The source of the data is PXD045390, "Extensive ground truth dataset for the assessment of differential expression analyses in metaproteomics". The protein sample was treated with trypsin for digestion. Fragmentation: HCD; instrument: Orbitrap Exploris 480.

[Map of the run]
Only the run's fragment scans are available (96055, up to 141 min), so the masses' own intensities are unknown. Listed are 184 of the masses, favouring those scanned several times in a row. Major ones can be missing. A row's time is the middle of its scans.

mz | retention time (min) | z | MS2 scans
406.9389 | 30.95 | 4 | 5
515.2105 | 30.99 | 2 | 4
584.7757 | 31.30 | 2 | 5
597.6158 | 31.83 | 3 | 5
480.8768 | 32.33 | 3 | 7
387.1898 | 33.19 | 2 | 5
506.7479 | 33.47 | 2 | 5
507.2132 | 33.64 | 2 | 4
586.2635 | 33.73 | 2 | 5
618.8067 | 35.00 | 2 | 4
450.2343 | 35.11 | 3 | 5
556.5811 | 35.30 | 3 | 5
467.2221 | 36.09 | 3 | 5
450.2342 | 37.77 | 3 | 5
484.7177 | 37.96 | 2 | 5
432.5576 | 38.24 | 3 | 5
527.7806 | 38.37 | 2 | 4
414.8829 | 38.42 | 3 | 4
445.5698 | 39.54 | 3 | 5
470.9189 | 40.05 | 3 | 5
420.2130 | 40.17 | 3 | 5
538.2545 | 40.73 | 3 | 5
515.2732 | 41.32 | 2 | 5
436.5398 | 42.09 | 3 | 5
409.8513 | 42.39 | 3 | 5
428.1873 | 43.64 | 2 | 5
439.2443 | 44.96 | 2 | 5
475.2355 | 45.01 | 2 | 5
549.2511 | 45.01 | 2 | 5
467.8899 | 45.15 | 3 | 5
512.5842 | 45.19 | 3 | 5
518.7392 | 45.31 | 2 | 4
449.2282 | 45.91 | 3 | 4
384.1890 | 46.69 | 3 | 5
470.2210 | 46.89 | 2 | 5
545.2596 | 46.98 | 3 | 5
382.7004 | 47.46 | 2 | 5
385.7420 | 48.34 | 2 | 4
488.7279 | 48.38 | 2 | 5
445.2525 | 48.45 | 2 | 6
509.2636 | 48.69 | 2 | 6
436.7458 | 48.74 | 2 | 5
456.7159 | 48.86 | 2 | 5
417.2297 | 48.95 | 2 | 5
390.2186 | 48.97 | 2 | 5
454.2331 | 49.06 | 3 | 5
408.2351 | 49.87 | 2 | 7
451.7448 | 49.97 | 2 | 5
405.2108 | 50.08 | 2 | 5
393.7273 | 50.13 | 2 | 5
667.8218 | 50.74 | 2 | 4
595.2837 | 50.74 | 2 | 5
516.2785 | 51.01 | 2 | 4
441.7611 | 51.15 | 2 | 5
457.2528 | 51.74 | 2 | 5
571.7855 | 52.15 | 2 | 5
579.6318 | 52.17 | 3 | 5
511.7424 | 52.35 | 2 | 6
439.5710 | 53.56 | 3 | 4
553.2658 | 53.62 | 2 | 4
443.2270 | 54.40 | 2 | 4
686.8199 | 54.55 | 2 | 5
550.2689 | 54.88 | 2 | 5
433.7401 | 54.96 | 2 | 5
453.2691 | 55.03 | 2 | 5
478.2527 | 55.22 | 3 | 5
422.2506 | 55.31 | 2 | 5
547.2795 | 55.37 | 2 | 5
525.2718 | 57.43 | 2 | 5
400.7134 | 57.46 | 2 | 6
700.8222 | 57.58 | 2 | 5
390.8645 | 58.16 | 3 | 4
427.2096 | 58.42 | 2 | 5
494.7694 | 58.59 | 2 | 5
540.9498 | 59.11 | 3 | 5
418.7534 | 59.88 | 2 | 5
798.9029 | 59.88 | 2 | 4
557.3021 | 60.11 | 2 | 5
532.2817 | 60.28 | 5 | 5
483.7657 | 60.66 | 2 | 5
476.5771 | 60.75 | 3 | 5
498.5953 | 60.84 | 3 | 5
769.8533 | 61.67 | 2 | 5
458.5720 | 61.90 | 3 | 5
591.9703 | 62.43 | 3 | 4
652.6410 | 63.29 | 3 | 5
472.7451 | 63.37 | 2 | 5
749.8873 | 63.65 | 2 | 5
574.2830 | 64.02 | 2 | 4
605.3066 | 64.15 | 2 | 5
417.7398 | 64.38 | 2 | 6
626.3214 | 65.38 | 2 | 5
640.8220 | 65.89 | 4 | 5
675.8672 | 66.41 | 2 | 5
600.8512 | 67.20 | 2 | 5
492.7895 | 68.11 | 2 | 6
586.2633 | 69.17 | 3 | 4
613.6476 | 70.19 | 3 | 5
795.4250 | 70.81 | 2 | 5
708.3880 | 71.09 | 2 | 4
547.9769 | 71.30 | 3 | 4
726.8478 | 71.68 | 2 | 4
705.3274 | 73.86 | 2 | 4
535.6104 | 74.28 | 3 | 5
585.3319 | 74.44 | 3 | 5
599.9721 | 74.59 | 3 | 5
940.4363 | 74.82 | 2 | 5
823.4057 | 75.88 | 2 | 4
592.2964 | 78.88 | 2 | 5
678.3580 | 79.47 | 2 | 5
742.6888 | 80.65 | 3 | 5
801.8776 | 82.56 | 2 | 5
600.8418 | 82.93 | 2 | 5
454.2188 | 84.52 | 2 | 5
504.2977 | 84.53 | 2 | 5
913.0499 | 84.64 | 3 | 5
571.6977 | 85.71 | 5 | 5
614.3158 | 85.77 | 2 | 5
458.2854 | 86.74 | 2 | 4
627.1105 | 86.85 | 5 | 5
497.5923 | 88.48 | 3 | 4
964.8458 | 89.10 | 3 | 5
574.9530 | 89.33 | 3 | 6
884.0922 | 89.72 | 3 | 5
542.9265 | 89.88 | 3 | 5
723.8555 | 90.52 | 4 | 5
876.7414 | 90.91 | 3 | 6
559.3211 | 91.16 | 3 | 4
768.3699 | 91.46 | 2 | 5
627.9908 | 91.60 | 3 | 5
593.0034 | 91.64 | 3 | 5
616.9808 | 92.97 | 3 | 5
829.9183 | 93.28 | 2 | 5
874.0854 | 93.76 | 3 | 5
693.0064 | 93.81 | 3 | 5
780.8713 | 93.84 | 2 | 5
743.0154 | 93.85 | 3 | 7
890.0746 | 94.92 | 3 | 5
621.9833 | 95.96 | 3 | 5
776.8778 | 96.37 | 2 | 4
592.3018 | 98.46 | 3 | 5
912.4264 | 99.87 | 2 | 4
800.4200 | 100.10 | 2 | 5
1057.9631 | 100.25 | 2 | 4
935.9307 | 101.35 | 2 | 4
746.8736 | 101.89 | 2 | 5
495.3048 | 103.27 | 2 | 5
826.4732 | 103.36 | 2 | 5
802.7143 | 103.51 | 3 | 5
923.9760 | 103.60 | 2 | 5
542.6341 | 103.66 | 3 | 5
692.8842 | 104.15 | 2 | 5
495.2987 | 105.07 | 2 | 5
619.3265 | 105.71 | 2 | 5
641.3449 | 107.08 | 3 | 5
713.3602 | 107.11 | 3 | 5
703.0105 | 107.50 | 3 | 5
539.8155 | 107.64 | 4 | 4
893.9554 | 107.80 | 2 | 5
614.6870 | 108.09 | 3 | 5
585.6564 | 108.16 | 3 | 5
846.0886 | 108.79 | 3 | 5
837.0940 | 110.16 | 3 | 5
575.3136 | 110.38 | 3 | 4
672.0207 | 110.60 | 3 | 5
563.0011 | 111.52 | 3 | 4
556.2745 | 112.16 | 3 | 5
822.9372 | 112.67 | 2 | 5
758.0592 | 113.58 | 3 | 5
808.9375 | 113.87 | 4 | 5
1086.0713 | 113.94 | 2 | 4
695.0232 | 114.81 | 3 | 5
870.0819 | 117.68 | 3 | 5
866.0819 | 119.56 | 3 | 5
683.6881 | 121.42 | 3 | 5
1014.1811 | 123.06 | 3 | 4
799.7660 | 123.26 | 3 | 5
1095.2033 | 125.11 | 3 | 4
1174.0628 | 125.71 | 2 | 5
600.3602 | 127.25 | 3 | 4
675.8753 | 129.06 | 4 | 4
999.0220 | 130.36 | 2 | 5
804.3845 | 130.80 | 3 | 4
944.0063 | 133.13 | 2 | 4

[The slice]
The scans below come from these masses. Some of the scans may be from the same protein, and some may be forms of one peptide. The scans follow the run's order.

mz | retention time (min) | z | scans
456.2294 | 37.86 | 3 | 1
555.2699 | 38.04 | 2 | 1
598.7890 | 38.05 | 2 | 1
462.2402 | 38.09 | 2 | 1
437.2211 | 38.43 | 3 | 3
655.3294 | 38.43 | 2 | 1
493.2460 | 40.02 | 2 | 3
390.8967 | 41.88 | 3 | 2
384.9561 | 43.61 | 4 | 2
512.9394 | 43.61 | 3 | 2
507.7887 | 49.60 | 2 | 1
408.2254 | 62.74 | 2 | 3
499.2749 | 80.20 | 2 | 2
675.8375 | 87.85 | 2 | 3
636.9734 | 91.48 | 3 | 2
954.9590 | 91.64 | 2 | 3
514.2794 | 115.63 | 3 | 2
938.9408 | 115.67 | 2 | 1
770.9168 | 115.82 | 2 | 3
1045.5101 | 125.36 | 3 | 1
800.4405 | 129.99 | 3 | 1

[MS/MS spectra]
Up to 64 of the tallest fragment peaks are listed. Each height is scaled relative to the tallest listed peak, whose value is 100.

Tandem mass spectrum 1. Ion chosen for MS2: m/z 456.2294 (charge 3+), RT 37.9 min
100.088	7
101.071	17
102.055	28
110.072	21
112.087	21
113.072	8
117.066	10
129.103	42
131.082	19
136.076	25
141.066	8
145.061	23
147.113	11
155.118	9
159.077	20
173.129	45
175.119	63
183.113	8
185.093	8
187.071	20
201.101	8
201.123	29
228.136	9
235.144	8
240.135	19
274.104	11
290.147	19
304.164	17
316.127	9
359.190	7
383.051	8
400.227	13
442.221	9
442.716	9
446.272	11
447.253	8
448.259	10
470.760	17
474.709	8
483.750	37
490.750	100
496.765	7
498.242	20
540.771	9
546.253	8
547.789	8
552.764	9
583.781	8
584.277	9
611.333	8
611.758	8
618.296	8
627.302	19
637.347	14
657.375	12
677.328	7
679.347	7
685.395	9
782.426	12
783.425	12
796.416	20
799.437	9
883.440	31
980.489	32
Peak identities: 175.119 -> y1 +R; 304.164 -> y2 +E; 498.242 -> y3 +H(+57.02); 611.333 -> y4 +L; 796.416 -> y6 +GQ; 883.440 -> y7 +S; 442.221 -> y7(2+); 980.489 -> y8 +P; 490.750 -> y8(2+); 583.781 -> y10(2+) +GE; 627.302 -> y11(2+) +S; 201.123 -> b2 +LS; 618.296 -> y11-H2O(2+); 183.113 -> b2-H2O; 240.135 -> b3-H2O; 173.129 -> a2; 117.066 -> int(SG-CO); 145.061 -> int(SG); 159.077 -> int(GE-CO); 185.093 -> int(PS); 187.071 -> int(GE); 274.104 -> int(SGE); 101.071 -> Imm-Q; 102.055 -> Imm-E; 110.072 -> Imm-H; 112.087 -> Imm-R-NH3; 584.277 -> y10(2+) M+1
Peptide: LSGEPSGQLH(+57.02)ER
Confidence: 75%
Could also be: none
Source protein: Glutathione S-transferase (pRL90186, Q1M924, Rhizobium johnstonii), if the peptide is right

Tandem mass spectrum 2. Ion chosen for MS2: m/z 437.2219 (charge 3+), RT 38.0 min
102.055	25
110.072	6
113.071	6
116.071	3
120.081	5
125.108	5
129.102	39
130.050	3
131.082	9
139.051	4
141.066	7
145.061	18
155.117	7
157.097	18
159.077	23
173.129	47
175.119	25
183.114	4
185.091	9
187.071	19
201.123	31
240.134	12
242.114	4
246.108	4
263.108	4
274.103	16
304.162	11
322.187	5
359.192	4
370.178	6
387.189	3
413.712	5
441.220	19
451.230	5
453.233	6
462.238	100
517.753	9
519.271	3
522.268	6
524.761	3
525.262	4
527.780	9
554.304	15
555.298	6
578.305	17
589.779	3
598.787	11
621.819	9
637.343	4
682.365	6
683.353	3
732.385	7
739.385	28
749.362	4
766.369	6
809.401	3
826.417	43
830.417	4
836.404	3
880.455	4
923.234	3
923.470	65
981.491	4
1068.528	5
Peak identities: 175.119 -> y1 +R; 304.162 -> y2 +E; 441.220 -> y3 +H; 554.304 -> y4 +L; 682.365 -> y5 +Q; 739.385 -> y6 +G; 826.417 -> y7 +S; 413.712 -> y7(2+); 923.470 -> y8 +P; 462.238 -> y8(2+); 598.787 -> y11(2+) +SGE; 201.123 -> b2 +LS; 387.189 -> b4 +GE; 453.233 -> y8-H2O(2+); 517.753 -> y9-H2O(2+); 589.779 -> y11-H2O(2+); 183.114 -> b2-H2O; 240.134 -> b3-H2O; 173.129 -> a2; 359.192 -> a4; 145.061 -> int(SG); 157.097 -> int(PS-CO); 159.077 -> int(GE-CO); 185.091 -> int(PS); 187.071 -> int(GE); 242.114 -> int(PSG); 274.103 -> int(SGE); 102.055 -> Imm-E; 110.072 -> Imm-H
Peptide: LSGEPSGQLHER
Confidence: 99%
Could also be: none
Source protein: Glutathione S-transferase (pRL90186, Q1M924, Rhizobium johnstonii)

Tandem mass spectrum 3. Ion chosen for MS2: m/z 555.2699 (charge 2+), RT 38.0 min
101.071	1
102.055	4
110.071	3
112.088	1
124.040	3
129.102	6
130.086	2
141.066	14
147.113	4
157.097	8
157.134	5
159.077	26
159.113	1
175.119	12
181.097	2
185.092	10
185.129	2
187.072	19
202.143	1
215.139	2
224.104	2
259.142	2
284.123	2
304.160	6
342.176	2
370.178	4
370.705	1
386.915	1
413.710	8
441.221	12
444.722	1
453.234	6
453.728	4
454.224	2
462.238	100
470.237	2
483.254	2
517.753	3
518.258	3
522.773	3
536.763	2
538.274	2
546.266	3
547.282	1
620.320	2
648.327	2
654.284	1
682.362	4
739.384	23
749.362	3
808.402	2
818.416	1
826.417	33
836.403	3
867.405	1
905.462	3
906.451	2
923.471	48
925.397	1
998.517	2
Against scan 2, the neutral mass is about 200.12 Da lighter. Shared peaks include that scan's y2, y3, y5, y6, y7, y7(2+), y8 and y8(2+). Moved by the same mass: scan 2's b4 to 187.072 (b2 here).
Peak identities: 175.119 -> y1 +R; 304.160 -> y2 +E; 441.221 -> y3 +H; 682.362 -> y5 +QL; 739.384 -> y6 +G; 826.417 -> y7 +S; 413.710 -> y7(2+); 923.471 -> y8 +P; 462.238 -> y8(2+); 187.072 -> b2 +GE; 284.123 -> b3 +P; 808.402 -> y7-H2O; 905.462 -> y8-H2O; 906.451 -> y8-NH3; 453.234 -> y8-H2O(2+); 453.728 -> y8-NH3(2+); 517.753 -> y9-H2O(2+); 159.077 -> a2; 546.266 -> parent-H2O(2+); 157.097 -> int(PS-CO); 185.092 -> int(PS); 483.254 -> int(PSGQL); 101.071 -> Imm-Q; 102.055 -> Imm-E; 110.071 -> Imm-H; 112.088 -> Imm-R-NH3; 518.258 -> y9-H2O(2+) M+1
Peptide: GEPSGQLHER
Confidence: 99%
Could also be: none
Source protein: Glutathione S-transferase (pRL90186, Q1M924, Rhizobium johnstonii)

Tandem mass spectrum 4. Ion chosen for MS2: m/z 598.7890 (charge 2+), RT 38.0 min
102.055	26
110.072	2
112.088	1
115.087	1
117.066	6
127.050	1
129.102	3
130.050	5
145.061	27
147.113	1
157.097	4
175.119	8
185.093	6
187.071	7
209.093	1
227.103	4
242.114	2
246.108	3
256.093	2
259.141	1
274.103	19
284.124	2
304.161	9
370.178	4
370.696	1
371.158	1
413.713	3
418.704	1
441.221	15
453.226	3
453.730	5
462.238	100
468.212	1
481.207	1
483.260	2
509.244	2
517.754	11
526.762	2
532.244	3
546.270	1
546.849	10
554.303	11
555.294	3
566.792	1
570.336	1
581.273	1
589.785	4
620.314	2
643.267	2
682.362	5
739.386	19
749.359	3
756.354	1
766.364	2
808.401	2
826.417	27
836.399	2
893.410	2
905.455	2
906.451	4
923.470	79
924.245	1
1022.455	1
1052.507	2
Against scan 3, this peptide measures about 87.04 Da heavier. Recurring here: scan 3's y2, y3, y5, y6, y7, y7(2+), y8 and y8(2+). Shifted by that mass: scan 3's b2 to 274.103 (b3 here), b3 to 371.158 (b4 here).
Peak identities: 175.119 -> y1 +R; 304.161 -> y2 +E; 441.221 -> y3 +H; 554.303 -> y4 +L; 682.362 -> y5 +Q; 739.386 -> y6 +G; 826.417 -> y7 +S; 413.713 -> y7(2+); 923.470 -> y8 +P; 462.238 -> y8(2+); 1052.507 -> y9 +E; 526.762 -> y9(2+); 145.061 -> b2 +SG; 274.103 -> b3 +E; 371.158 -> b4 +P; 643.267 -> b7 +SGQ; 756.354 -> b8 +L; 893.410 -> b9 +H; 1022.455 -> b10 +E; 808.401 -> y7-H2O; 905.455 -> y8-H2O; 906.451 -> y8-NH3; 453.730 -> y8-NH3(2+); 517.754 -> y9-H2O(2+); 546.270 -> y10-H2O(2+); 127.050 -> b2-H2O; 256.093 -> b3-H2O; 117.066 -> a2; 246.108 -> a3; 589.785 -> parent-H2O(2+); 157.097 -> int(PS-CO); 185.093 -> int(PS); 187.071 -> int(GE); 209.093 -> int(EP-H2O); 227.103 -> int(EP); 242.114 -> int(PSG); 284.124 -> int(GEP); 483.260 -> int(PSGQL); 620.314 -> int(PSGQLH); 102.055 -> Imm-E; 110.072 -> Imm-H; 112.088 -> Imm-R-NH3
Peptide: SGEPSGQLHER
Confidence: 99%
Could also be: none
Source protein: Glutathione S-transferase (pRL90186, Q1M924, Rhizobium johnstonii)

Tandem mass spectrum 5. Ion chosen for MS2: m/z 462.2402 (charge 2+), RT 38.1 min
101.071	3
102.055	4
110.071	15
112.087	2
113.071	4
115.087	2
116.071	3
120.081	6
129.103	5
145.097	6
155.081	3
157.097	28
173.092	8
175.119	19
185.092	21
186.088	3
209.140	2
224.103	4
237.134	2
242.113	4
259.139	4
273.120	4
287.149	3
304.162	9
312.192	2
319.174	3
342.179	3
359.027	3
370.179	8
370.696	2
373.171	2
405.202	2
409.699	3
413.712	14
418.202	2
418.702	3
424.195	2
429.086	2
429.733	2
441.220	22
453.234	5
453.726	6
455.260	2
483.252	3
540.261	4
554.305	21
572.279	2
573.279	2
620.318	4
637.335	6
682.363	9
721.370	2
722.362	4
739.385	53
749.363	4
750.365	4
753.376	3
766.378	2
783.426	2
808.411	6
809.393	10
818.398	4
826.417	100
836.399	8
Compared with scan 3, this peptide measures about 186.06 Da lighter. The peaks in common include that scan's y1, y2, y3, y5, y6, y7 and y7(2+).
Peak identities: 175.119 -> y1 +R; 304.162 -> y2 +E; 441.220 -> y3 +H; 554.305 -> y4 +L; 682.363 -> y5 +Q; 739.385 -> y6 +G; 826.417 -> y7 +S; 413.712 -> y7(2+); 185.092 -> b2 +PS; 242.113 -> b3 +G; 483.252 -> b5 +QL; 620.318 -> b6 +H; 749.363 -> b7 +E; 424.195 -> y3-NH3; 721.370 -> y6-H2O; 722.362 -> y6-NH3; 808.411 -> y7-H2O; 809.393 -> y7-NH3; 405.202 -> y7-NH3(2+); 224.103 -> b3-H2O; 157.097 -> a2; 455.260 -> a5; 453.234 -> parent-H2O(2+); 453.726 -> parent-NH3(2+); 186.088 -> int(GQ); 273.120 -> int(SGQ); 101.071 -> Imm-Q; 102.055 -> Imm-E; 110.071 -> Imm-H; 112.087 -> Imm-R-NH3
Peptide: PSGQLHER
Confidence: 99%
Could also be: none
Source protein: Glutathione S-transferase (pRL90186, Q1M924, Rhizobium johnstonii)

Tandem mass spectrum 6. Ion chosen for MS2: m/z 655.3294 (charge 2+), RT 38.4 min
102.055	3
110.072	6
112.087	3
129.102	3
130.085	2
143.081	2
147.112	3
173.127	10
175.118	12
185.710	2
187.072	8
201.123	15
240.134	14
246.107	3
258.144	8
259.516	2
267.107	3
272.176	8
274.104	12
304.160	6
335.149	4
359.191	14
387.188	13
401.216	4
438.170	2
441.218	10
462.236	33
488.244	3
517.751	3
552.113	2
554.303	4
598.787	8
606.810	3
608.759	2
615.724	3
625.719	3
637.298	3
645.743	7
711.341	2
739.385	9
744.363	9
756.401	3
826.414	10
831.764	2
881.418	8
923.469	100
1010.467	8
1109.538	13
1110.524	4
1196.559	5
Same neutral mass as scan 2, at another charge and at about the same time. Recurring here: that scan's y2, y3, y4, y6, y7, y8, y8(2+) and y11(2+).
Peak identities: 175.118 -> y1 +R; 304.160 -> y2 +E; 441.218 -> y3 +H; 554.303 -> y4 +L; 739.385 -> y6 +GQ; 826.414 -> y7 +S; 923.469 -> y8 +P; 462.236 -> y8(2+); 1109.538 -> y10 +GE; 1196.559 -> y11 +S; 598.787 -> y11(2+); 201.123 -> b2 +LS; 258.144 -> b3 +G; 387.188 -> b4 +E; 517.751 -> y9-H2O(2+); 240.134 -> b3-H2O; 173.127 -> a2; 359.191 -> a4; 187.072 -> int(GE); 267.107 -> int(HE); 274.104 -> int(SGE); 102.055 -> Imm-E; 110.072 -> Imm-H; 112.087 -> Imm-R-NH3
Peptide: LSGEPSGQLHER
Confidence: 99%
Could also be: none
Source protein: Glutathione S-transferase (pRL90186, Q1M924, Rhizobium johnstonii)

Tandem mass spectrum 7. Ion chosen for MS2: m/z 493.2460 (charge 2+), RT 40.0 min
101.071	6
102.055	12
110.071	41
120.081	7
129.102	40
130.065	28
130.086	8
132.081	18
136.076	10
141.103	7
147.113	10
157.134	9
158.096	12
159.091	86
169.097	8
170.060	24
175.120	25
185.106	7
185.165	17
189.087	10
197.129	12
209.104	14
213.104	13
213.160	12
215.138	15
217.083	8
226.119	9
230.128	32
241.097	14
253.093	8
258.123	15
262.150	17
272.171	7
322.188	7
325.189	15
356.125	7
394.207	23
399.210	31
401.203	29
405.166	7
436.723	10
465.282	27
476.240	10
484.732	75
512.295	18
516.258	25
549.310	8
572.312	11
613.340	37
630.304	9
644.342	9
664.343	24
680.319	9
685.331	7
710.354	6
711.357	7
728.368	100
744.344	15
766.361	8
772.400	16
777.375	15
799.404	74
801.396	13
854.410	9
Peak identities: 175.120 -> y1 +R; 262.150 -> y2 +S; 399.210 -> y3 +H; 512.295 -> y4 +I; 613.340 -> y5 +T; 728.368 -> y6 +D; 799.404 -> y7 +A; 258.123 -> b2 +WA; 710.354 -> y6-H2O; 230.128 -> a2; 484.732 -> parent-NH3(2+); 189.087 -> int(DT-CO); 197.129 -> int(TI-H2O); 215.138 -> int(TI); 217.083 -> int(DT); 401.203 -> int(ADTI); 110.071 -> Imm-H; 159.091 -> Imm-W
Peptide: WADTIHSR
Confidence: 99%
Could also be: none
Source protein: Glutathione S-transferase (pRL90186, Q1M924, Rhizobium johnstonii)

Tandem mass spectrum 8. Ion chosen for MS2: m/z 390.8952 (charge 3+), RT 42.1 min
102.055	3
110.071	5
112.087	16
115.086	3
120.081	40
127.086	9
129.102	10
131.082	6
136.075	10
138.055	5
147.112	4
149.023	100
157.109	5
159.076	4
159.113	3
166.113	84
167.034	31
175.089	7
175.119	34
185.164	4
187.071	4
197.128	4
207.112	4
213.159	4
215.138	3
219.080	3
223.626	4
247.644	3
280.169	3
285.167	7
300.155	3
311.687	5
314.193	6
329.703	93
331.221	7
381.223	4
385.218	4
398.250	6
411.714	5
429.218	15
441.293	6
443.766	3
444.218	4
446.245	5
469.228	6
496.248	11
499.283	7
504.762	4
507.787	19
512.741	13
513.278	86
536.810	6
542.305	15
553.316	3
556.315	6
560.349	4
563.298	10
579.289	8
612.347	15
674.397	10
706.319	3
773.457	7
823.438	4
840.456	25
Peak identities: 175.119 -> y1 +R; 331.221 -> y2 +R; 166.113 -> y2(2+); 446.245 -> y3 +D; 223.626 -> y3(2+); 280.169 -> y4(2+) +L; 329.703 -> y5(2+) +V; 507.787 -> y8(2+) +QLD; 285.167 -> b2 +RQ; 398.250 -> b3 +L; 513.278 -> b4 +D; 612.347 -> b5 +V; 840.456 -> b7 +LD; 157.109 -> y1-H2O; 314.193 -> y2-NH3; 429.218 -> y3-NH3; 542.305 -> y4-NH3; 381.223 -> b3-NH3; 496.248 -> b4-NH3; 385.218 -> parent-NH3(3+); 185.164 -> int(VL-CO); 213.159 -> int(VL); 112.087 -> Imm-R-NH3
Peptide: RQLDVLDRR
Confidence: 99%
Could also be: none
Source protein: Glutathione S-transferase (pRL90186, Q1M924, Rhizobium johnstonii)

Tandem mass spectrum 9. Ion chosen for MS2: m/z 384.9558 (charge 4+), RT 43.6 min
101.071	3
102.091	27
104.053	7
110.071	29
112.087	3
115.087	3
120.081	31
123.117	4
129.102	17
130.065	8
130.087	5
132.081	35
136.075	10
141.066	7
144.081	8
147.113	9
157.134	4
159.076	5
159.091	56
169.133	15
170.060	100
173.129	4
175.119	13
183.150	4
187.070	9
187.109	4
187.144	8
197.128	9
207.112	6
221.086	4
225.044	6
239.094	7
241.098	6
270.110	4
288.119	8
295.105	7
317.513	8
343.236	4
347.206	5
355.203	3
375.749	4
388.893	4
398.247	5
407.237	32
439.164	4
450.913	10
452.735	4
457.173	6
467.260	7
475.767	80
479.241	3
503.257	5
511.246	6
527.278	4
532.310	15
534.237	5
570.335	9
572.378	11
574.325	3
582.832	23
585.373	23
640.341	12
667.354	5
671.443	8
Peak identities: 175.119 -> y1 +R; 570.335 -> y5; 407.237 -> y7(2+) +SR; 475.767 -> y8(2+) +H; 317.513 -> y8(3+); 532.310 -> y9(2+) +I; 355.203 -> y9(3+); 582.832 -> y10(2+) +T; 388.893 -> y10(3+); 640.341 -> y11(2+) +D; 450.913 -> y12(3+) +A; 574.325 -> y10-NH3(2+); 667.354 -> y12-NH3(2+); 270.110 -> int(ADT-H2O); 288.119 -> int(ADT); 101.071 -> Imm-Q; 110.071 -> Imm-H; 112.087 -> Imm-R-NH3; 159.091 -> Imm-W
Peptide: WADTIHSRPAVQR
Confidence: 99%
Could also be: none
Source protein: Glutathione S-transferase (pRL90186, Q1M924, Rhizobium johnstonii)

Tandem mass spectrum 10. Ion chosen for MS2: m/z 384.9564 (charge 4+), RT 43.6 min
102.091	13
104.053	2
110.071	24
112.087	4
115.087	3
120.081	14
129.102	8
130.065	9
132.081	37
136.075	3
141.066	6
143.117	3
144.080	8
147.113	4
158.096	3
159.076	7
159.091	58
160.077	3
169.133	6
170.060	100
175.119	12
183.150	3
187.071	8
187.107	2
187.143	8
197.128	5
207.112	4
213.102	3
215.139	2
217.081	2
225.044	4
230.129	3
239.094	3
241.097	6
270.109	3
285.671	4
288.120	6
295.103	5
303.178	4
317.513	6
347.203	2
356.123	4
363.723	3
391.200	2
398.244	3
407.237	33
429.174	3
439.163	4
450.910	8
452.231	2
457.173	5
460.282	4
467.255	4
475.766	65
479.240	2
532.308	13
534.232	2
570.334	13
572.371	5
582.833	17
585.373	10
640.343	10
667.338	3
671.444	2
Same precursor as scan 9 and at about the same time. Shared peaks include that scan's y5, y7(2+), y8(2+), y8(3+), y9(2+), y10(2+), y11(2+) and y12(3+).
Peak identities: 175.119 -> y1 +R; 303.178 -> y2 +Q; 570.334 -> y5 +PAV; 285.671 -> y5(2+); 363.723 -> y6(2+) +R; 407.237 -> y7(2+) +S; 475.766 -> y8(2+) +H; 317.513 -> y8(3+); 532.308 -> y9(2+) +I; 582.833 -> y10(2+) +T; 640.343 -> y11(2+) +D; 450.910 -> y12(3+) +A; 467.255 -> y8-NH3(2+); 230.129 -> a2; 159.076 -> int(AD-CO); 187.071 -> int(AD); 187.143 -> int(TI-CO); 197.128 -> int(TI-H2O); 215.139 -> int(TI); 217.081 -> int(DT); 270.109 -> int(ADT-H2O); 288.120 -> int(ADT); 110.071 -> Imm-H; 112.087 -> Imm-R-NH3; 159.091 -> Imm-W
Peptide: WADTIHSRPAVQR
Confidence: 99%
Could also be: none
Source protein: Glutathione S-transferase (pRL90186, Q1M924, Rhizobium johnstonii)

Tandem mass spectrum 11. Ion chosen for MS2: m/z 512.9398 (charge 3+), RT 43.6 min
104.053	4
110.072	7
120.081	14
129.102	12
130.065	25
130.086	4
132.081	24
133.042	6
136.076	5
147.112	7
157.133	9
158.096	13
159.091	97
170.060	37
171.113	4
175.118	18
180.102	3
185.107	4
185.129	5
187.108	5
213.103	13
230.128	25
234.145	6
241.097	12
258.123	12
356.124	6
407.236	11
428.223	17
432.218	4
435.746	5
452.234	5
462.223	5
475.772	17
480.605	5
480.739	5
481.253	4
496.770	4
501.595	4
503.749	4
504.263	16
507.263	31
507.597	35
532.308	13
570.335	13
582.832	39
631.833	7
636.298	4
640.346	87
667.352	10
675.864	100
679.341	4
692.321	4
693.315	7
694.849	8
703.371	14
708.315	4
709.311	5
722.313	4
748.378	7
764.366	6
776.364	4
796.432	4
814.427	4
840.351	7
Same neutral mass as scan 10, in a different charge state and at about the same time. Recurring here: that scan's y1, y5, y7(2+), y9(2+), y10(2+) and y11(2+).
Peak identities: 175.118 -> y1 +R; 570.335 -> y5; 407.236 -> y7(2+) +SR; 532.308 -> y9(2+) +IH; 582.832 -> y10(2+) +T; 640.346 -> y11(2+) +D; 675.864 -> y12(2+) +A; 258.123 -> b2 +WA; 631.833 -> y11-NH3(2+); 667.352 -> y12-NH3(2+); 230.128 -> a2; 507.263 -> parent-NH3(3+); 171.113 -> int(AV); 110.072 -> Imm-H; 159.091 -> Imm-W; 507.597 -> parent-NH3(3+) M+1
Peptide: WADTIHSRPAVQR
Confidence: 99%
Could also be: none
Source protein: Glutathione S-transferase (pRL90186, Q1M924, Rhizobium johnstonii)

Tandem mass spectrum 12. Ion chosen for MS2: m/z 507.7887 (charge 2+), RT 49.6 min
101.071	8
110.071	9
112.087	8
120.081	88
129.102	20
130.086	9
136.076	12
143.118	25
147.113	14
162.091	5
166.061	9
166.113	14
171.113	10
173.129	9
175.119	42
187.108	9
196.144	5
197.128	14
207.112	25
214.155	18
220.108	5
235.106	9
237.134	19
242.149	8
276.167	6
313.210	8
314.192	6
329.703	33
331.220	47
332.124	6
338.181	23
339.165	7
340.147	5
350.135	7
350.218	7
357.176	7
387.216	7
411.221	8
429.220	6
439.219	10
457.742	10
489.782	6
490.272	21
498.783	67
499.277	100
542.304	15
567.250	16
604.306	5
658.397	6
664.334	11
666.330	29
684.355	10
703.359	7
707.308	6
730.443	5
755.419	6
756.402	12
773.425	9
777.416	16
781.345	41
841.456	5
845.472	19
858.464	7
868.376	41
Against scan 8, the neutral mass is about 156.10 Da lighter. Shared peaks include scan 8's y1, y2 and y5(2+). Shifted by that mass: that scan's b3 to 242.149 (b2 here), b4 to 357.176 (b3 here), b7 to 684.355 (b6 here).
Peak identities: 175.119 -> y1 +R; 331.220 -> y2 +R; 658.397 -> y5 +VLD; 329.703 -> y5(2+); 773.425 -> y6 +D; 387.216 -> y6(2+); 242.149 -> b2 +QL; 357.176 -> b3 +D; 684.355 -> b6 +VLD; 313.210 -> y2-H2O; 314.192 -> y2-NH3; 429.220 -> y3-NH3; 542.304 -> y4-NH3; 755.419 -> y6-H2O; 756.402 -> y6-NH3; 339.165 -> b3-H2O; 340.147 -> b3-NH3; 439.219 -> b4-NH3; 101.071 -> a1; 214.155 -> a2; 498.783 -> parent-H2O(2+); 499.277 -> parent-NH3(2+); 112.087 -> Imm-R-NH3
Peptide: QLDVLDRR
Confidence: 98%
Could also be: none
Source protein: Glutathione S-transferase (pRL90186, Q1M924, Rhizobium johnstonii)
Probably mixed in: FSDVNDYR (2+), giving 235.106 -> b2; 338.181 -> y2; 350.135 -> b3; 567.250 -> y4; 781.345 -> y6; 868.376 -> y7

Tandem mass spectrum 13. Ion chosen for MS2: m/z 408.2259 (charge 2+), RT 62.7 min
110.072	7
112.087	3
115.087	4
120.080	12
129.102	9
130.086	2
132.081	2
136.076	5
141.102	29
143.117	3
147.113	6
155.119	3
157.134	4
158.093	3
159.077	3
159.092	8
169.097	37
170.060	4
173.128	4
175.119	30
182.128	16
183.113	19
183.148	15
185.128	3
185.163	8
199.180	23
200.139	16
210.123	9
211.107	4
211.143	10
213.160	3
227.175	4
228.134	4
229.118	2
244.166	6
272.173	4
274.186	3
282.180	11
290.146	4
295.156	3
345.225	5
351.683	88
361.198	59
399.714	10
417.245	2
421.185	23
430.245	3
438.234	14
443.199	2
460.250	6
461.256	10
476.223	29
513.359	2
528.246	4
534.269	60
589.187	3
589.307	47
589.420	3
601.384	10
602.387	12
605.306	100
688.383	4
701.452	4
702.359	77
Peak identities: 175.119 -> y1 +R; 290.146 -> y2 +D; 421.185 -> y3 +M; 534.269 -> y4 +L; 605.306 -> y5 +A; 702.359 -> y6 +P; 351.683 -> y6(2+); 211.143 -> b2 +IP; 282.180 -> b3 +A; 158.093 -> y1-NH3; 183.148 -> a2; 399.714 -> parent-NH3(2+); 141.102 -> int(PA-CO); 157.134 -> int(AL-CO); 169.097 -> int(PA); 185.128 -> int(AL); 528.246 -> int(PALMD); 112.087 -> Imm-R-NH3
Peptide: IPALMDR
Confidence: 99%
Could also be: none
Source protein: Glutathione S-transferase (pRL90186, Q1M924, Rhizobium johnstonii)

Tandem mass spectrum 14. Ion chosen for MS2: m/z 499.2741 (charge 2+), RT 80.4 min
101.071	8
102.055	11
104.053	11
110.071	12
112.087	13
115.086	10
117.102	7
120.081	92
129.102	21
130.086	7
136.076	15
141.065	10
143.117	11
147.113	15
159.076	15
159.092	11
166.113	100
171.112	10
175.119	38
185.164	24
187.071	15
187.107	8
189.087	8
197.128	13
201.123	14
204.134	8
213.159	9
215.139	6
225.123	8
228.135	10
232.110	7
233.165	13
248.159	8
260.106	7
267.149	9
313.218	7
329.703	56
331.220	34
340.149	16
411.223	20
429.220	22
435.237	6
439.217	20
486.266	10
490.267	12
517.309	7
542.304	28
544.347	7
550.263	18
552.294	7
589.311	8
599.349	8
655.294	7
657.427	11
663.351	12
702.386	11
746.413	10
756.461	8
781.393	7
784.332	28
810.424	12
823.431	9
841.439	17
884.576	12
Compared with scan 12, this peptide measures about 17.03 Da lighter. Shared peaks include that scan's y1, y2 and y5(2+). Moved by the same mass: that scan's b2 to 225.123, b3 to 340.149.
Peak identities: 175.119 -> y1 +R; 331.220 -> y2 +R; 329.703 -> y5(2+) +VLD; 225.123 -> b2 +(-17.03)-QL; 340.149 -> b3 +D; 439.217 -> b4 +V; 823.431 -> b7 +LDR; 429.220 -> y3-NH3; 542.304 -> y4-NH3; 197.128 -> a2; 411.223 -> a4; 490.267 -> parent-H2O(2+); 101.071 -> Imm-Q; 112.087 -> Imm-R-NH3
Peptide: (-17.03)-QLDVLDRR
Confidence: 99%
Could also be: none
Source protein: Glutathione S-transferase (pRL90186, Q1M924, Rhizobium johnstonii)

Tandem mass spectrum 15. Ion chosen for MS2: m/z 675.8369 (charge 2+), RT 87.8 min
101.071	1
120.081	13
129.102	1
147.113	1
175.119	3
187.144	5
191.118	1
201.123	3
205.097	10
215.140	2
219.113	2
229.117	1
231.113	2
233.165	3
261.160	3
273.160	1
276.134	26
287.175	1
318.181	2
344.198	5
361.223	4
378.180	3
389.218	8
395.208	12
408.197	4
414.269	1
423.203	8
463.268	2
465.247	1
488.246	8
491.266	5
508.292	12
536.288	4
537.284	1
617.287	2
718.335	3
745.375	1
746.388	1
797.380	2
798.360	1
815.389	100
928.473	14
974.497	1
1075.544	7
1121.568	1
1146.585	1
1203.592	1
Peak identities: 175.119 -> y1 +R; 488.246 -> y4 +PSE; 617.287 -> y5 +E; 718.335 -> y6 +T; 815.389 -> y7 +P; 408.197 -> y7(2+); 928.473 -> y8 +L; 1075.544 -> y9 +F; 1146.585 -> y10 +A; 1203.592 -> y11 +G; 205.097 -> b2 +FG; 276.134 -> b3 +A; 423.203 -> b4 +F; 536.288 -> b5 +L; 797.380 -> y7-H2O; 798.360 -> y7-NH3; 395.208 -> a4; 508.292 -> a5; 191.118 -> int(AF-CO); 219.113 -> int(AF); 233.165 -> int(FL-CO); 261.160 -> int(FL); 389.218 -> int(GAFL); 120.081 -> Imm-F
Peptide: FGAFLPTEPSER
Confidence: 99%
Could also be: none
Source protein: Glutathione S-transferase (pRL90186, Q1M924, Rhizobium johnstonii)

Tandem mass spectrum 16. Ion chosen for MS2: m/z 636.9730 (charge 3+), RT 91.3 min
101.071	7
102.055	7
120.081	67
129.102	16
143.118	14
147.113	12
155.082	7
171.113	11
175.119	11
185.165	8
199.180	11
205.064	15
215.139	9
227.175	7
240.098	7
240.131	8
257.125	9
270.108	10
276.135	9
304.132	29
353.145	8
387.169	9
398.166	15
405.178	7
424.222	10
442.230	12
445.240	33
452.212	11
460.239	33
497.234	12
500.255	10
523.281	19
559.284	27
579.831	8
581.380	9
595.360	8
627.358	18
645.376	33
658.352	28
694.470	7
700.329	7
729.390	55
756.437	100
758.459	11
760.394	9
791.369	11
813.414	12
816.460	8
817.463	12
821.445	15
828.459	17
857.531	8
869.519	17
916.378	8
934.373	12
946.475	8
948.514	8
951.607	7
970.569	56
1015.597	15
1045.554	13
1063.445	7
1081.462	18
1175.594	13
Peak identities: 147.113 -> y1 +K; 445.240 -> y4 +PNS; 559.284 -> y5 +N; 658.352 -> y6 +V; 729.390 -> y7 +A; 828.459 -> y8 +V; 171.113 -> b2 +IG; 1081.462 -> b11; 129.102 -> y1-H2O; 916.378 -> b10-H2O; 1063.445 -> b11-H2O; 143.118 -> a2; 101.071 -> Imm-Q; 120.081 -> Imm-F
Peptide: IGDGDQFGSGFVAVNPNSK
Confidence: 90%
Could also be: none
Source protein: Glutathione S-transferase (pRL90186, Q1M924, Rhizobium johnstonii)
Probably mixed in: QQSAVIPLLM(+15.99)R (2+), giving 175.119 -> y1; 257.125 -> b2; 645.376 -> y5; 758.459 -> y6; 857.531 -> y7; 1015.597 -> y9

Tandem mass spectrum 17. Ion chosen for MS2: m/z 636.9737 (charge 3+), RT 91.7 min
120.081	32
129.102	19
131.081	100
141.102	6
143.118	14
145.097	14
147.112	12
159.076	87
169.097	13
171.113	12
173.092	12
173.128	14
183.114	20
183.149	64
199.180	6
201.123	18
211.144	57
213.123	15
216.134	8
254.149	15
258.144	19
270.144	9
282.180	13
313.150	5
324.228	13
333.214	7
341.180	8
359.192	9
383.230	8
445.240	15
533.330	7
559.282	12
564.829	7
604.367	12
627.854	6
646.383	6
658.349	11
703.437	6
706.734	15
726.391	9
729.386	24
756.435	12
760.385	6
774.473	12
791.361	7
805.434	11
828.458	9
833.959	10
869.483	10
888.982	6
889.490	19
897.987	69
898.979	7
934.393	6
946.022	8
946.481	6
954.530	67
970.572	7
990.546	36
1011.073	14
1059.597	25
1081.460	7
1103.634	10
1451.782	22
The same precursor as scan 16 and at about the same time. Shared peaks include that scan's b2, b11, y1, y4, y5, y6, y7 and y8.
Peak identities: 147.112 -> y1 +K; 445.240 -> y4 +PNS; 559.282 -> y5 +N; 658.349 -> y6 +V; 729.386 -> y7 +A; 828.458 -> y8 +V; 171.113 -> b2 +IG; 934.393 -> b10; 1081.460 -> b11 +F; 129.102 -> y1-H2O; 216.134 -> y2-H2O; 143.118 -> a2; 258.144 -> a3; 120.081 -> Imm-F
Peptide: IGDGDQFGSGFVAVNPNSK
Confidence: 90%
Could also be: none
Source protein: Glutathione S-transferase (pRL90186, Q1M924, Rhizobium johnstonii)
Probably mixed in: SAVTAPIIGASKPNHLTDAVASLSVK (4+), giving 159.076 -> b2; 333.214 -> y3; 359.192 -> b4; 533.330 -> y5; 604.367 -> y6; 703.437 -> y7; 774.473 -> y8; 990.546 -> y10; 1103.634 -> y11; 1451.782 -> y14

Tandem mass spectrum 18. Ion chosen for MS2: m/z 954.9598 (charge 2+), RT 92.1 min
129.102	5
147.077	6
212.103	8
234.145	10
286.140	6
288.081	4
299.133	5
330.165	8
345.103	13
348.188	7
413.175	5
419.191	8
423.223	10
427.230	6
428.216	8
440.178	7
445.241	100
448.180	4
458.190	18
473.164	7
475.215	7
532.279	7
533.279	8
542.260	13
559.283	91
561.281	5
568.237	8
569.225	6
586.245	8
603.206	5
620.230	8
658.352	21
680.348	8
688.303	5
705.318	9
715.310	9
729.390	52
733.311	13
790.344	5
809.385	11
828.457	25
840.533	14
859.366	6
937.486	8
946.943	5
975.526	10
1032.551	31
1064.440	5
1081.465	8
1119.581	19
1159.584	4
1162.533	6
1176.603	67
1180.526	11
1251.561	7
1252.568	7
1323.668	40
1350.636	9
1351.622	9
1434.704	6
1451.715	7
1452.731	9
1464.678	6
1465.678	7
The same neutral mass as scan 17, in a different charge state and at about the same time. Shared peaks include that scan's b11, y4, y5, y6, y7 and y8.
Peak identities: 234.145 -> y2 +SK; 348.188 -> y3 +N; 445.241 -> y4 +P; 559.283 -> y5 +N; 658.352 -> y6 +V; 729.390 -> y7 +A; 828.457 -> y8 +V; 975.526 -> y9 +F; 1032.551 -> y10 +G; 1119.581 -> y11 +S; 1176.603 -> y12 +G; 1323.668 -> y13 +F; 1451.715 -> y14 +Q; 286.140 -> b3 +IGD; 458.190 -> b5 +GD; 586.245 -> b6 +Q; 733.311 -> b7 +F; 790.344 -> b8 +G; 1081.465 -> b11 +SGF; 1180.526 -> b12 +V; 1251.561 -> b13 +A; 1350.636 -> b14 +V; 1464.678 -> b15 +N; 129.102 -> y1-H2O; 427.230 -> y4-H2O; 428.216 -> y4-NH3; 542.260 -> y5-NH3; 1159.584 -> y12-NH3; 1434.704 -> y14-NH3; 440.178 -> b5-H2O; 568.237 -> b6-H2O; 569.225 -> b6-NH3; 715.310 -> b7-H2O; 859.366 -> b9-H2O; 1064.440 -> b11-NH3; 705.318 -> a7; 212.103 -> int(NP); 288.081 -> int(DGD); 299.133 -> int(PNS); 345.103 -> int(GDGD); 413.175 -> int(NPNS); 448.180 -> int(GDQF); 1252.568 -> b13 M+1; 1465.678 -> b15 M+1
Peptide: IGDGDQFGSGFVAVNPNSK
Confidence: 99%
Could also be: none
Source protein: Glutathione S-transferase (pRL90186, Q1M924, Rhizobium johnstonii)

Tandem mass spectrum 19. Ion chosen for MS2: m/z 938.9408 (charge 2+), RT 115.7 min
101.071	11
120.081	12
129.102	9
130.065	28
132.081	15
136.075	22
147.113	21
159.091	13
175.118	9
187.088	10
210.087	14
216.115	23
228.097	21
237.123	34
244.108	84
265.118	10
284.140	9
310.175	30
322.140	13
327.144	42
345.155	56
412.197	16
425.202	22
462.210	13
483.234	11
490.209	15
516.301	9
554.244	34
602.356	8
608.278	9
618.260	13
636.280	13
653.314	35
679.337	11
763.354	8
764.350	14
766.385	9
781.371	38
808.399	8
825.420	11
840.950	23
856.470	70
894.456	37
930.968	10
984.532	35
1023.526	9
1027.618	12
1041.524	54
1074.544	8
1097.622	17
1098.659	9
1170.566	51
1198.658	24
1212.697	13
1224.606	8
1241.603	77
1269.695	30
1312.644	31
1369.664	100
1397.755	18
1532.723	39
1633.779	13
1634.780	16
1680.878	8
Peak identities: 147.113 -> y1 +K; 310.175 -> y2 +Y; 425.202 -> y3 +D; 554.244 -> y4 +E; 653.314 -> y5 +V; 781.371 -> y6 +Q; 894.456 -> y7 +L; 1041.524 -> y8 +F; 1170.566 -> y9 +E; 1241.603 -> y10 +A; 1312.644 -> y11 +A; 1369.664 -> y12 +G; 1532.723 -> y13 +Y; 1633.779 -> y14 +T; 244.108 -> b2 +GW; 345.155 -> b3 +T; 636.280 -> b6 +YGA; 129.102 -> y1-H2O; 763.354 -> y6-H2O; 764.350 -> y6-NH3; 327.144 -> b3-H2O; 490.209 -> b4-H2O; 618.260 -> b6-H2O; 216.115 -> a2; 608.278 -> a6; 237.123 -> int(TY-CO); 265.118 -> int(TY); 322.140 -> int(TYG); 101.071 -> Imm-Q; 120.081 -> Imm-F; 136.075 -> Imm-Y; 159.091 -> Imm-W; 1634.780 -> y14 M+1
Peptide: GWTYGAAEFLQVEDYK
Confidence: 99%
Could also be: none
Source protein: Glutathione S-transferase (pRL90186, Q1M924, Rhizobium johnstonii)

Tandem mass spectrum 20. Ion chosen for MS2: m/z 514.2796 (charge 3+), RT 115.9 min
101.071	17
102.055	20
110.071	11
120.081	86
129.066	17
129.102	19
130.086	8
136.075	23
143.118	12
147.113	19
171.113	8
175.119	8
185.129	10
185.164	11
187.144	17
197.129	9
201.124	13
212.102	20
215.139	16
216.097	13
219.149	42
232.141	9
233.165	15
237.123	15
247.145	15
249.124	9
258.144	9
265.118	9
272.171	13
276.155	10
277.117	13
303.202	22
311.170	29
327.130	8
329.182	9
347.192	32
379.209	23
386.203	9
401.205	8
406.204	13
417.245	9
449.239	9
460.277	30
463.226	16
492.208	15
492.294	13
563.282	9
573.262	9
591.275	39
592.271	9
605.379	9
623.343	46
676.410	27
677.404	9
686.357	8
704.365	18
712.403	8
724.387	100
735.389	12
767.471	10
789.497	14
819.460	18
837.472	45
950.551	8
Peak identities: 147.113 -> y1 +K; 276.155 -> y2 +E; 347.192 -> y3 +A; 460.277 -> y4 +L; 623.343 -> y5 +Y; 724.387 -> y6 +T; 837.472 -> y7 +L; 950.551 -> y8 +I; 247.145 -> b2 +VF; 463.226 -> b4 +ES; 591.275 -> b6 +GA; 704.365 -> b7 +I; 129.102 -> y1-H2O; 130.086 -> y1-NH3; 258.144 -> y2-H2O; 329.182 -> y3-H2O; 819.460 -> y7-H2O; 573.262 -> b6-H2O; 686.357 -> b7-H2O; 219.149 -> a2; 563.282 -> a6; 101.071 -> int(GA-CO); 129.066 -> int(GA); 185.129 -> int(AI); 187.144 -> int(LT-CO); 197.129 -> int(LT-H2O); 215.139 -> int(LT); 216.097 -> int(SGA); 237.123 -> int(TY-CO); 249.124 -> int(FE-CO); 265.118 -> int(TY); 277.117 -> int(FE); 449.239 -> int(TYLA); 102.055 -> Imm-E; 120.081 -> Imm-F; 136.075 -> Imm-Y
Peptide: VFESGAILTYLAEK
Confidence: 99%
Could also be: none
Source protein: Glutathione S-transferase (pRL90186, Q1M924, Rhizobium johnstonii)

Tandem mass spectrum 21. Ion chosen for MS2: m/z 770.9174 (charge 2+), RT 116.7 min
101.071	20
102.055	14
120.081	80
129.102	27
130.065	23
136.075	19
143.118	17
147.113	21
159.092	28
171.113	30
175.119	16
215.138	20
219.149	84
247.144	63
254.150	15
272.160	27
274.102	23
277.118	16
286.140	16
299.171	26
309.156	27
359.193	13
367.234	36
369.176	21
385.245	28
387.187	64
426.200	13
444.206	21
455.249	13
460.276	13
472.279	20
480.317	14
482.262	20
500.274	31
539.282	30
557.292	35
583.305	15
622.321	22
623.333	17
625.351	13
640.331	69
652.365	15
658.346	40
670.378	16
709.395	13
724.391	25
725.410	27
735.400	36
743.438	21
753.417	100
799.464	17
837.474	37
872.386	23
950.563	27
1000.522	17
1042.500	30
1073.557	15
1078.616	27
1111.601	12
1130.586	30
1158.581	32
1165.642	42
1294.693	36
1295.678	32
Same neutral mass as scan 20, at another charge. Shared peaks include scan 20's b2, y1, y4, y5, y6, y7 and y8.
Peak identities: 147.113 -> y1 +K; 460.276 -> y4 +LAE; 623.333 -> y5 +Y; 724.391 -> y6 +T; 837.474 -> y7 +L; 950.563 -> y8 +I; 1078.616 -> y10 +GA; 1165.642 -> y11 +S; 1294.693 -> y12 +E; 247.144 -> b2 +VF; 129.102 -> y1-H2O; 219.149 -> a2; 274.102 -> int(ESG); 102.055 -> Imm-E; 120.081 -> Imm-F; 136.075 -> Imm-Y
Peptide: VFESGAILTYLAEK
Confidence: 99%
Could also be: none
Source protein: Glutathione S-transferase (pRL90186, Q1M924, Rhizobium johnstonii)

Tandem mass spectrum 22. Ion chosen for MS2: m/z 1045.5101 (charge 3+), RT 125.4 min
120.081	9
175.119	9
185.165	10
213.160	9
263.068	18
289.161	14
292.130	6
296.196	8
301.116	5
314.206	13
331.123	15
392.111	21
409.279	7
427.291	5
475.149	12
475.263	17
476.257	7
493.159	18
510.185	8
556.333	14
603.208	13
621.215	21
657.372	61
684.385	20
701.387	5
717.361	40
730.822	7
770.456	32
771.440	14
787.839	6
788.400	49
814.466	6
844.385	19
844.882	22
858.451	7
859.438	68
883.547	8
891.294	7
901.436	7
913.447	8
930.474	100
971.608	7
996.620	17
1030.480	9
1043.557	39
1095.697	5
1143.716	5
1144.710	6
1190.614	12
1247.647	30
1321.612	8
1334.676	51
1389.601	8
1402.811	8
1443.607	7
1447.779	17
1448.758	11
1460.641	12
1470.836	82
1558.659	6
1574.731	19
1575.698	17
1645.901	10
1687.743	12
Peak identities: 175.119 -> y1 +R; 289.161 -> y2 +N; 475.263 -> y4 +SV; 717.361 -> y6 +NQ; 788.400 -> y7 +A; 859.438 -> y8 +A; 930.474 -> y9 +A; 1043.557 -> y10 +I; 1190.614 -> y11 +F; 1247.647 -> y12 +G; 1334.676 -> y13 +S; 1447.779 -> y14 +L; 213.160 -> b2 +LV; 314.206 -> b3 +T; 427.291 -> b4 +L; 556.333 -> b5 +E; 684.385 -> b6 +Q; 858.451 -> b8 +SS; 1389.601 -> b13; 1460.641 -> b14 +A; 1687.743 -> b16 +NL; 913.447 -> y9-NH3; 296.196 -> b3-H2O; 409.279 -> b4-H2O; 1443.607 -> b14-NH3; 185.165 -> a2; 292.130 -> int(SGF); 301.116 -> int(DAN); 120.081 -> Imm-F
Peptide: LVTLEQSSGDDEDANLLSGFIAAANQSVNR
Confidence: 99%
Could also be: none
Source protein: Repressor of inositol operon (iolR, Q1MJ69, Rhizobium johnstonii)
Probably mixed in: M(+15.99)DETQPDYVLILPWNIK (2+), giving 263.068 -> b2; 392.111 -> b3; 493.159 -> b4; 621.215 -> b5; 657.372 -> y5; 770.456 -> y6; 996.620 -> y8; 1095.697 -> y9; 1470.836 -> y12

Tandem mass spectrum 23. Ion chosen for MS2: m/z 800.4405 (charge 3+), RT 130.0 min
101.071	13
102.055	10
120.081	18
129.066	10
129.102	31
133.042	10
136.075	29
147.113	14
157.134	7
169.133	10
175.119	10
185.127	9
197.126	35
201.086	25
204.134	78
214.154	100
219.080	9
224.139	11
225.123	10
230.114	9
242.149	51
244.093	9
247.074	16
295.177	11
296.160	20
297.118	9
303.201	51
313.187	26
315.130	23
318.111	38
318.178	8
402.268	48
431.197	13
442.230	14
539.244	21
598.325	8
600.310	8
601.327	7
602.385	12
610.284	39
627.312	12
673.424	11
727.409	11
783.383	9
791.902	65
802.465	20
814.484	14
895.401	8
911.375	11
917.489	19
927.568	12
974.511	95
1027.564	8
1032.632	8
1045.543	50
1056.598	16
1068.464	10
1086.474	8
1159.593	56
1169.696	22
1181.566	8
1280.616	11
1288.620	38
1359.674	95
Peak identities: nothing assigned
Peptide: not identified
Seems to contain ions of: QIAENAGDEASIVVGK (2+), giving 147.113 -> y1; 204.134 -> y2; 242.149 -> b2; 303.201 -> y3; 313.187 -> b3; 402.268 -> y4; 442.230 -> b4; 602.385 -> y6; 627.312 -> b6; 673.424 -> y7; 802.465 -> y8; 917.489 -> y9; 974.511 -> y10; 1086.474 -> b11; 1159.593 -> y12; 1359.674 -> y14

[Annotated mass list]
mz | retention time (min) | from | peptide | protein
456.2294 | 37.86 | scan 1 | LSGEPSGQLH(+57.02)ER (uncertain) | Glutathione S-transferase (Q1M924), if the peptide is right
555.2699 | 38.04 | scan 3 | GEPSGQLHER | Glutathione S-transferase (Q1M924)
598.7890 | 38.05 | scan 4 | SGEPSGQLHER | Glutathione S-transferase (Q1M924)
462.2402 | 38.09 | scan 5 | PSGQLHER | Glutathione S-transferase (Q1M924)
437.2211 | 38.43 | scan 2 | LSGEPSGQLHER | Glutathione S-transferase (Q1M924)
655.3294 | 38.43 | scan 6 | LSGEPSGQLHER | Glutathione S-transferase (Q1M924)
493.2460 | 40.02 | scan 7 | WADTIHSR | Glutathione S-transferase (Q1M924)
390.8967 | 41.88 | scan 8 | RQLDVLDRR | Glutathione S-transferase (Q1M924)
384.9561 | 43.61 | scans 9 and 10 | WADTIHSRPAVQR | Glutathione S-transferase (Q1M924)
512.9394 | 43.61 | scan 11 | WADTIHSRPAVQR | Glutathione S-transferase (Q1M924)
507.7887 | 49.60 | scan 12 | QLDVLDRR | Glutathione S-transferase (Q1M924)
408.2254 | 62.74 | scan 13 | IPALMDR | Glutathione S-transferase (Q1M924)
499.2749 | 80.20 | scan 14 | (-17.03)-QLDVLDRR | Glutathione S-transferase (Q1M924)
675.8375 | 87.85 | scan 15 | FGAFLPTEPSER | Glutathione S-transferase (Q1M924)
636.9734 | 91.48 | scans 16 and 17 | IGDGDQFGSGFVAVNPNSK | Glutathione S-transferase (Q1M924)
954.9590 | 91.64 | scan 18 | IGDGDQFGSGFVAVNPNSK | Glutathione S-transferase (Q1M924)
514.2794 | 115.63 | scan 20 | VFESGAILTYLAEK | Glutathione S-transferase (Q1M924)
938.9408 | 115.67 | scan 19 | GWTYGAAEFLQVEDYK | Glutathione S-transferase (Q1M924)
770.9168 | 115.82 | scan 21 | VFESGAILTYLAEK | Glutathione S-transferase (Q1M924)
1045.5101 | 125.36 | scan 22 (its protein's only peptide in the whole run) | LVTLEQSSGDDEDANLLSGFIAAANQSVNR | iolR (rests on one peptide)
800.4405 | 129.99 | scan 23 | unknown | -

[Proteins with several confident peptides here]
- Scans 2, 3, 4, 5, 6, 7, 8, 9, 10, 11, 12, 13, 14, 15, 16, 17, 18, 19, 20 and 21: 13 peptides of Glutathione S-transferase (pRL90186, Q1M924, Rhizobium johnstonii). These scans cover residues 83-108, 116-141, 186-194, 223-238, 243-255 and 262-273 of its 291 residues. Scan 1 may belong here too.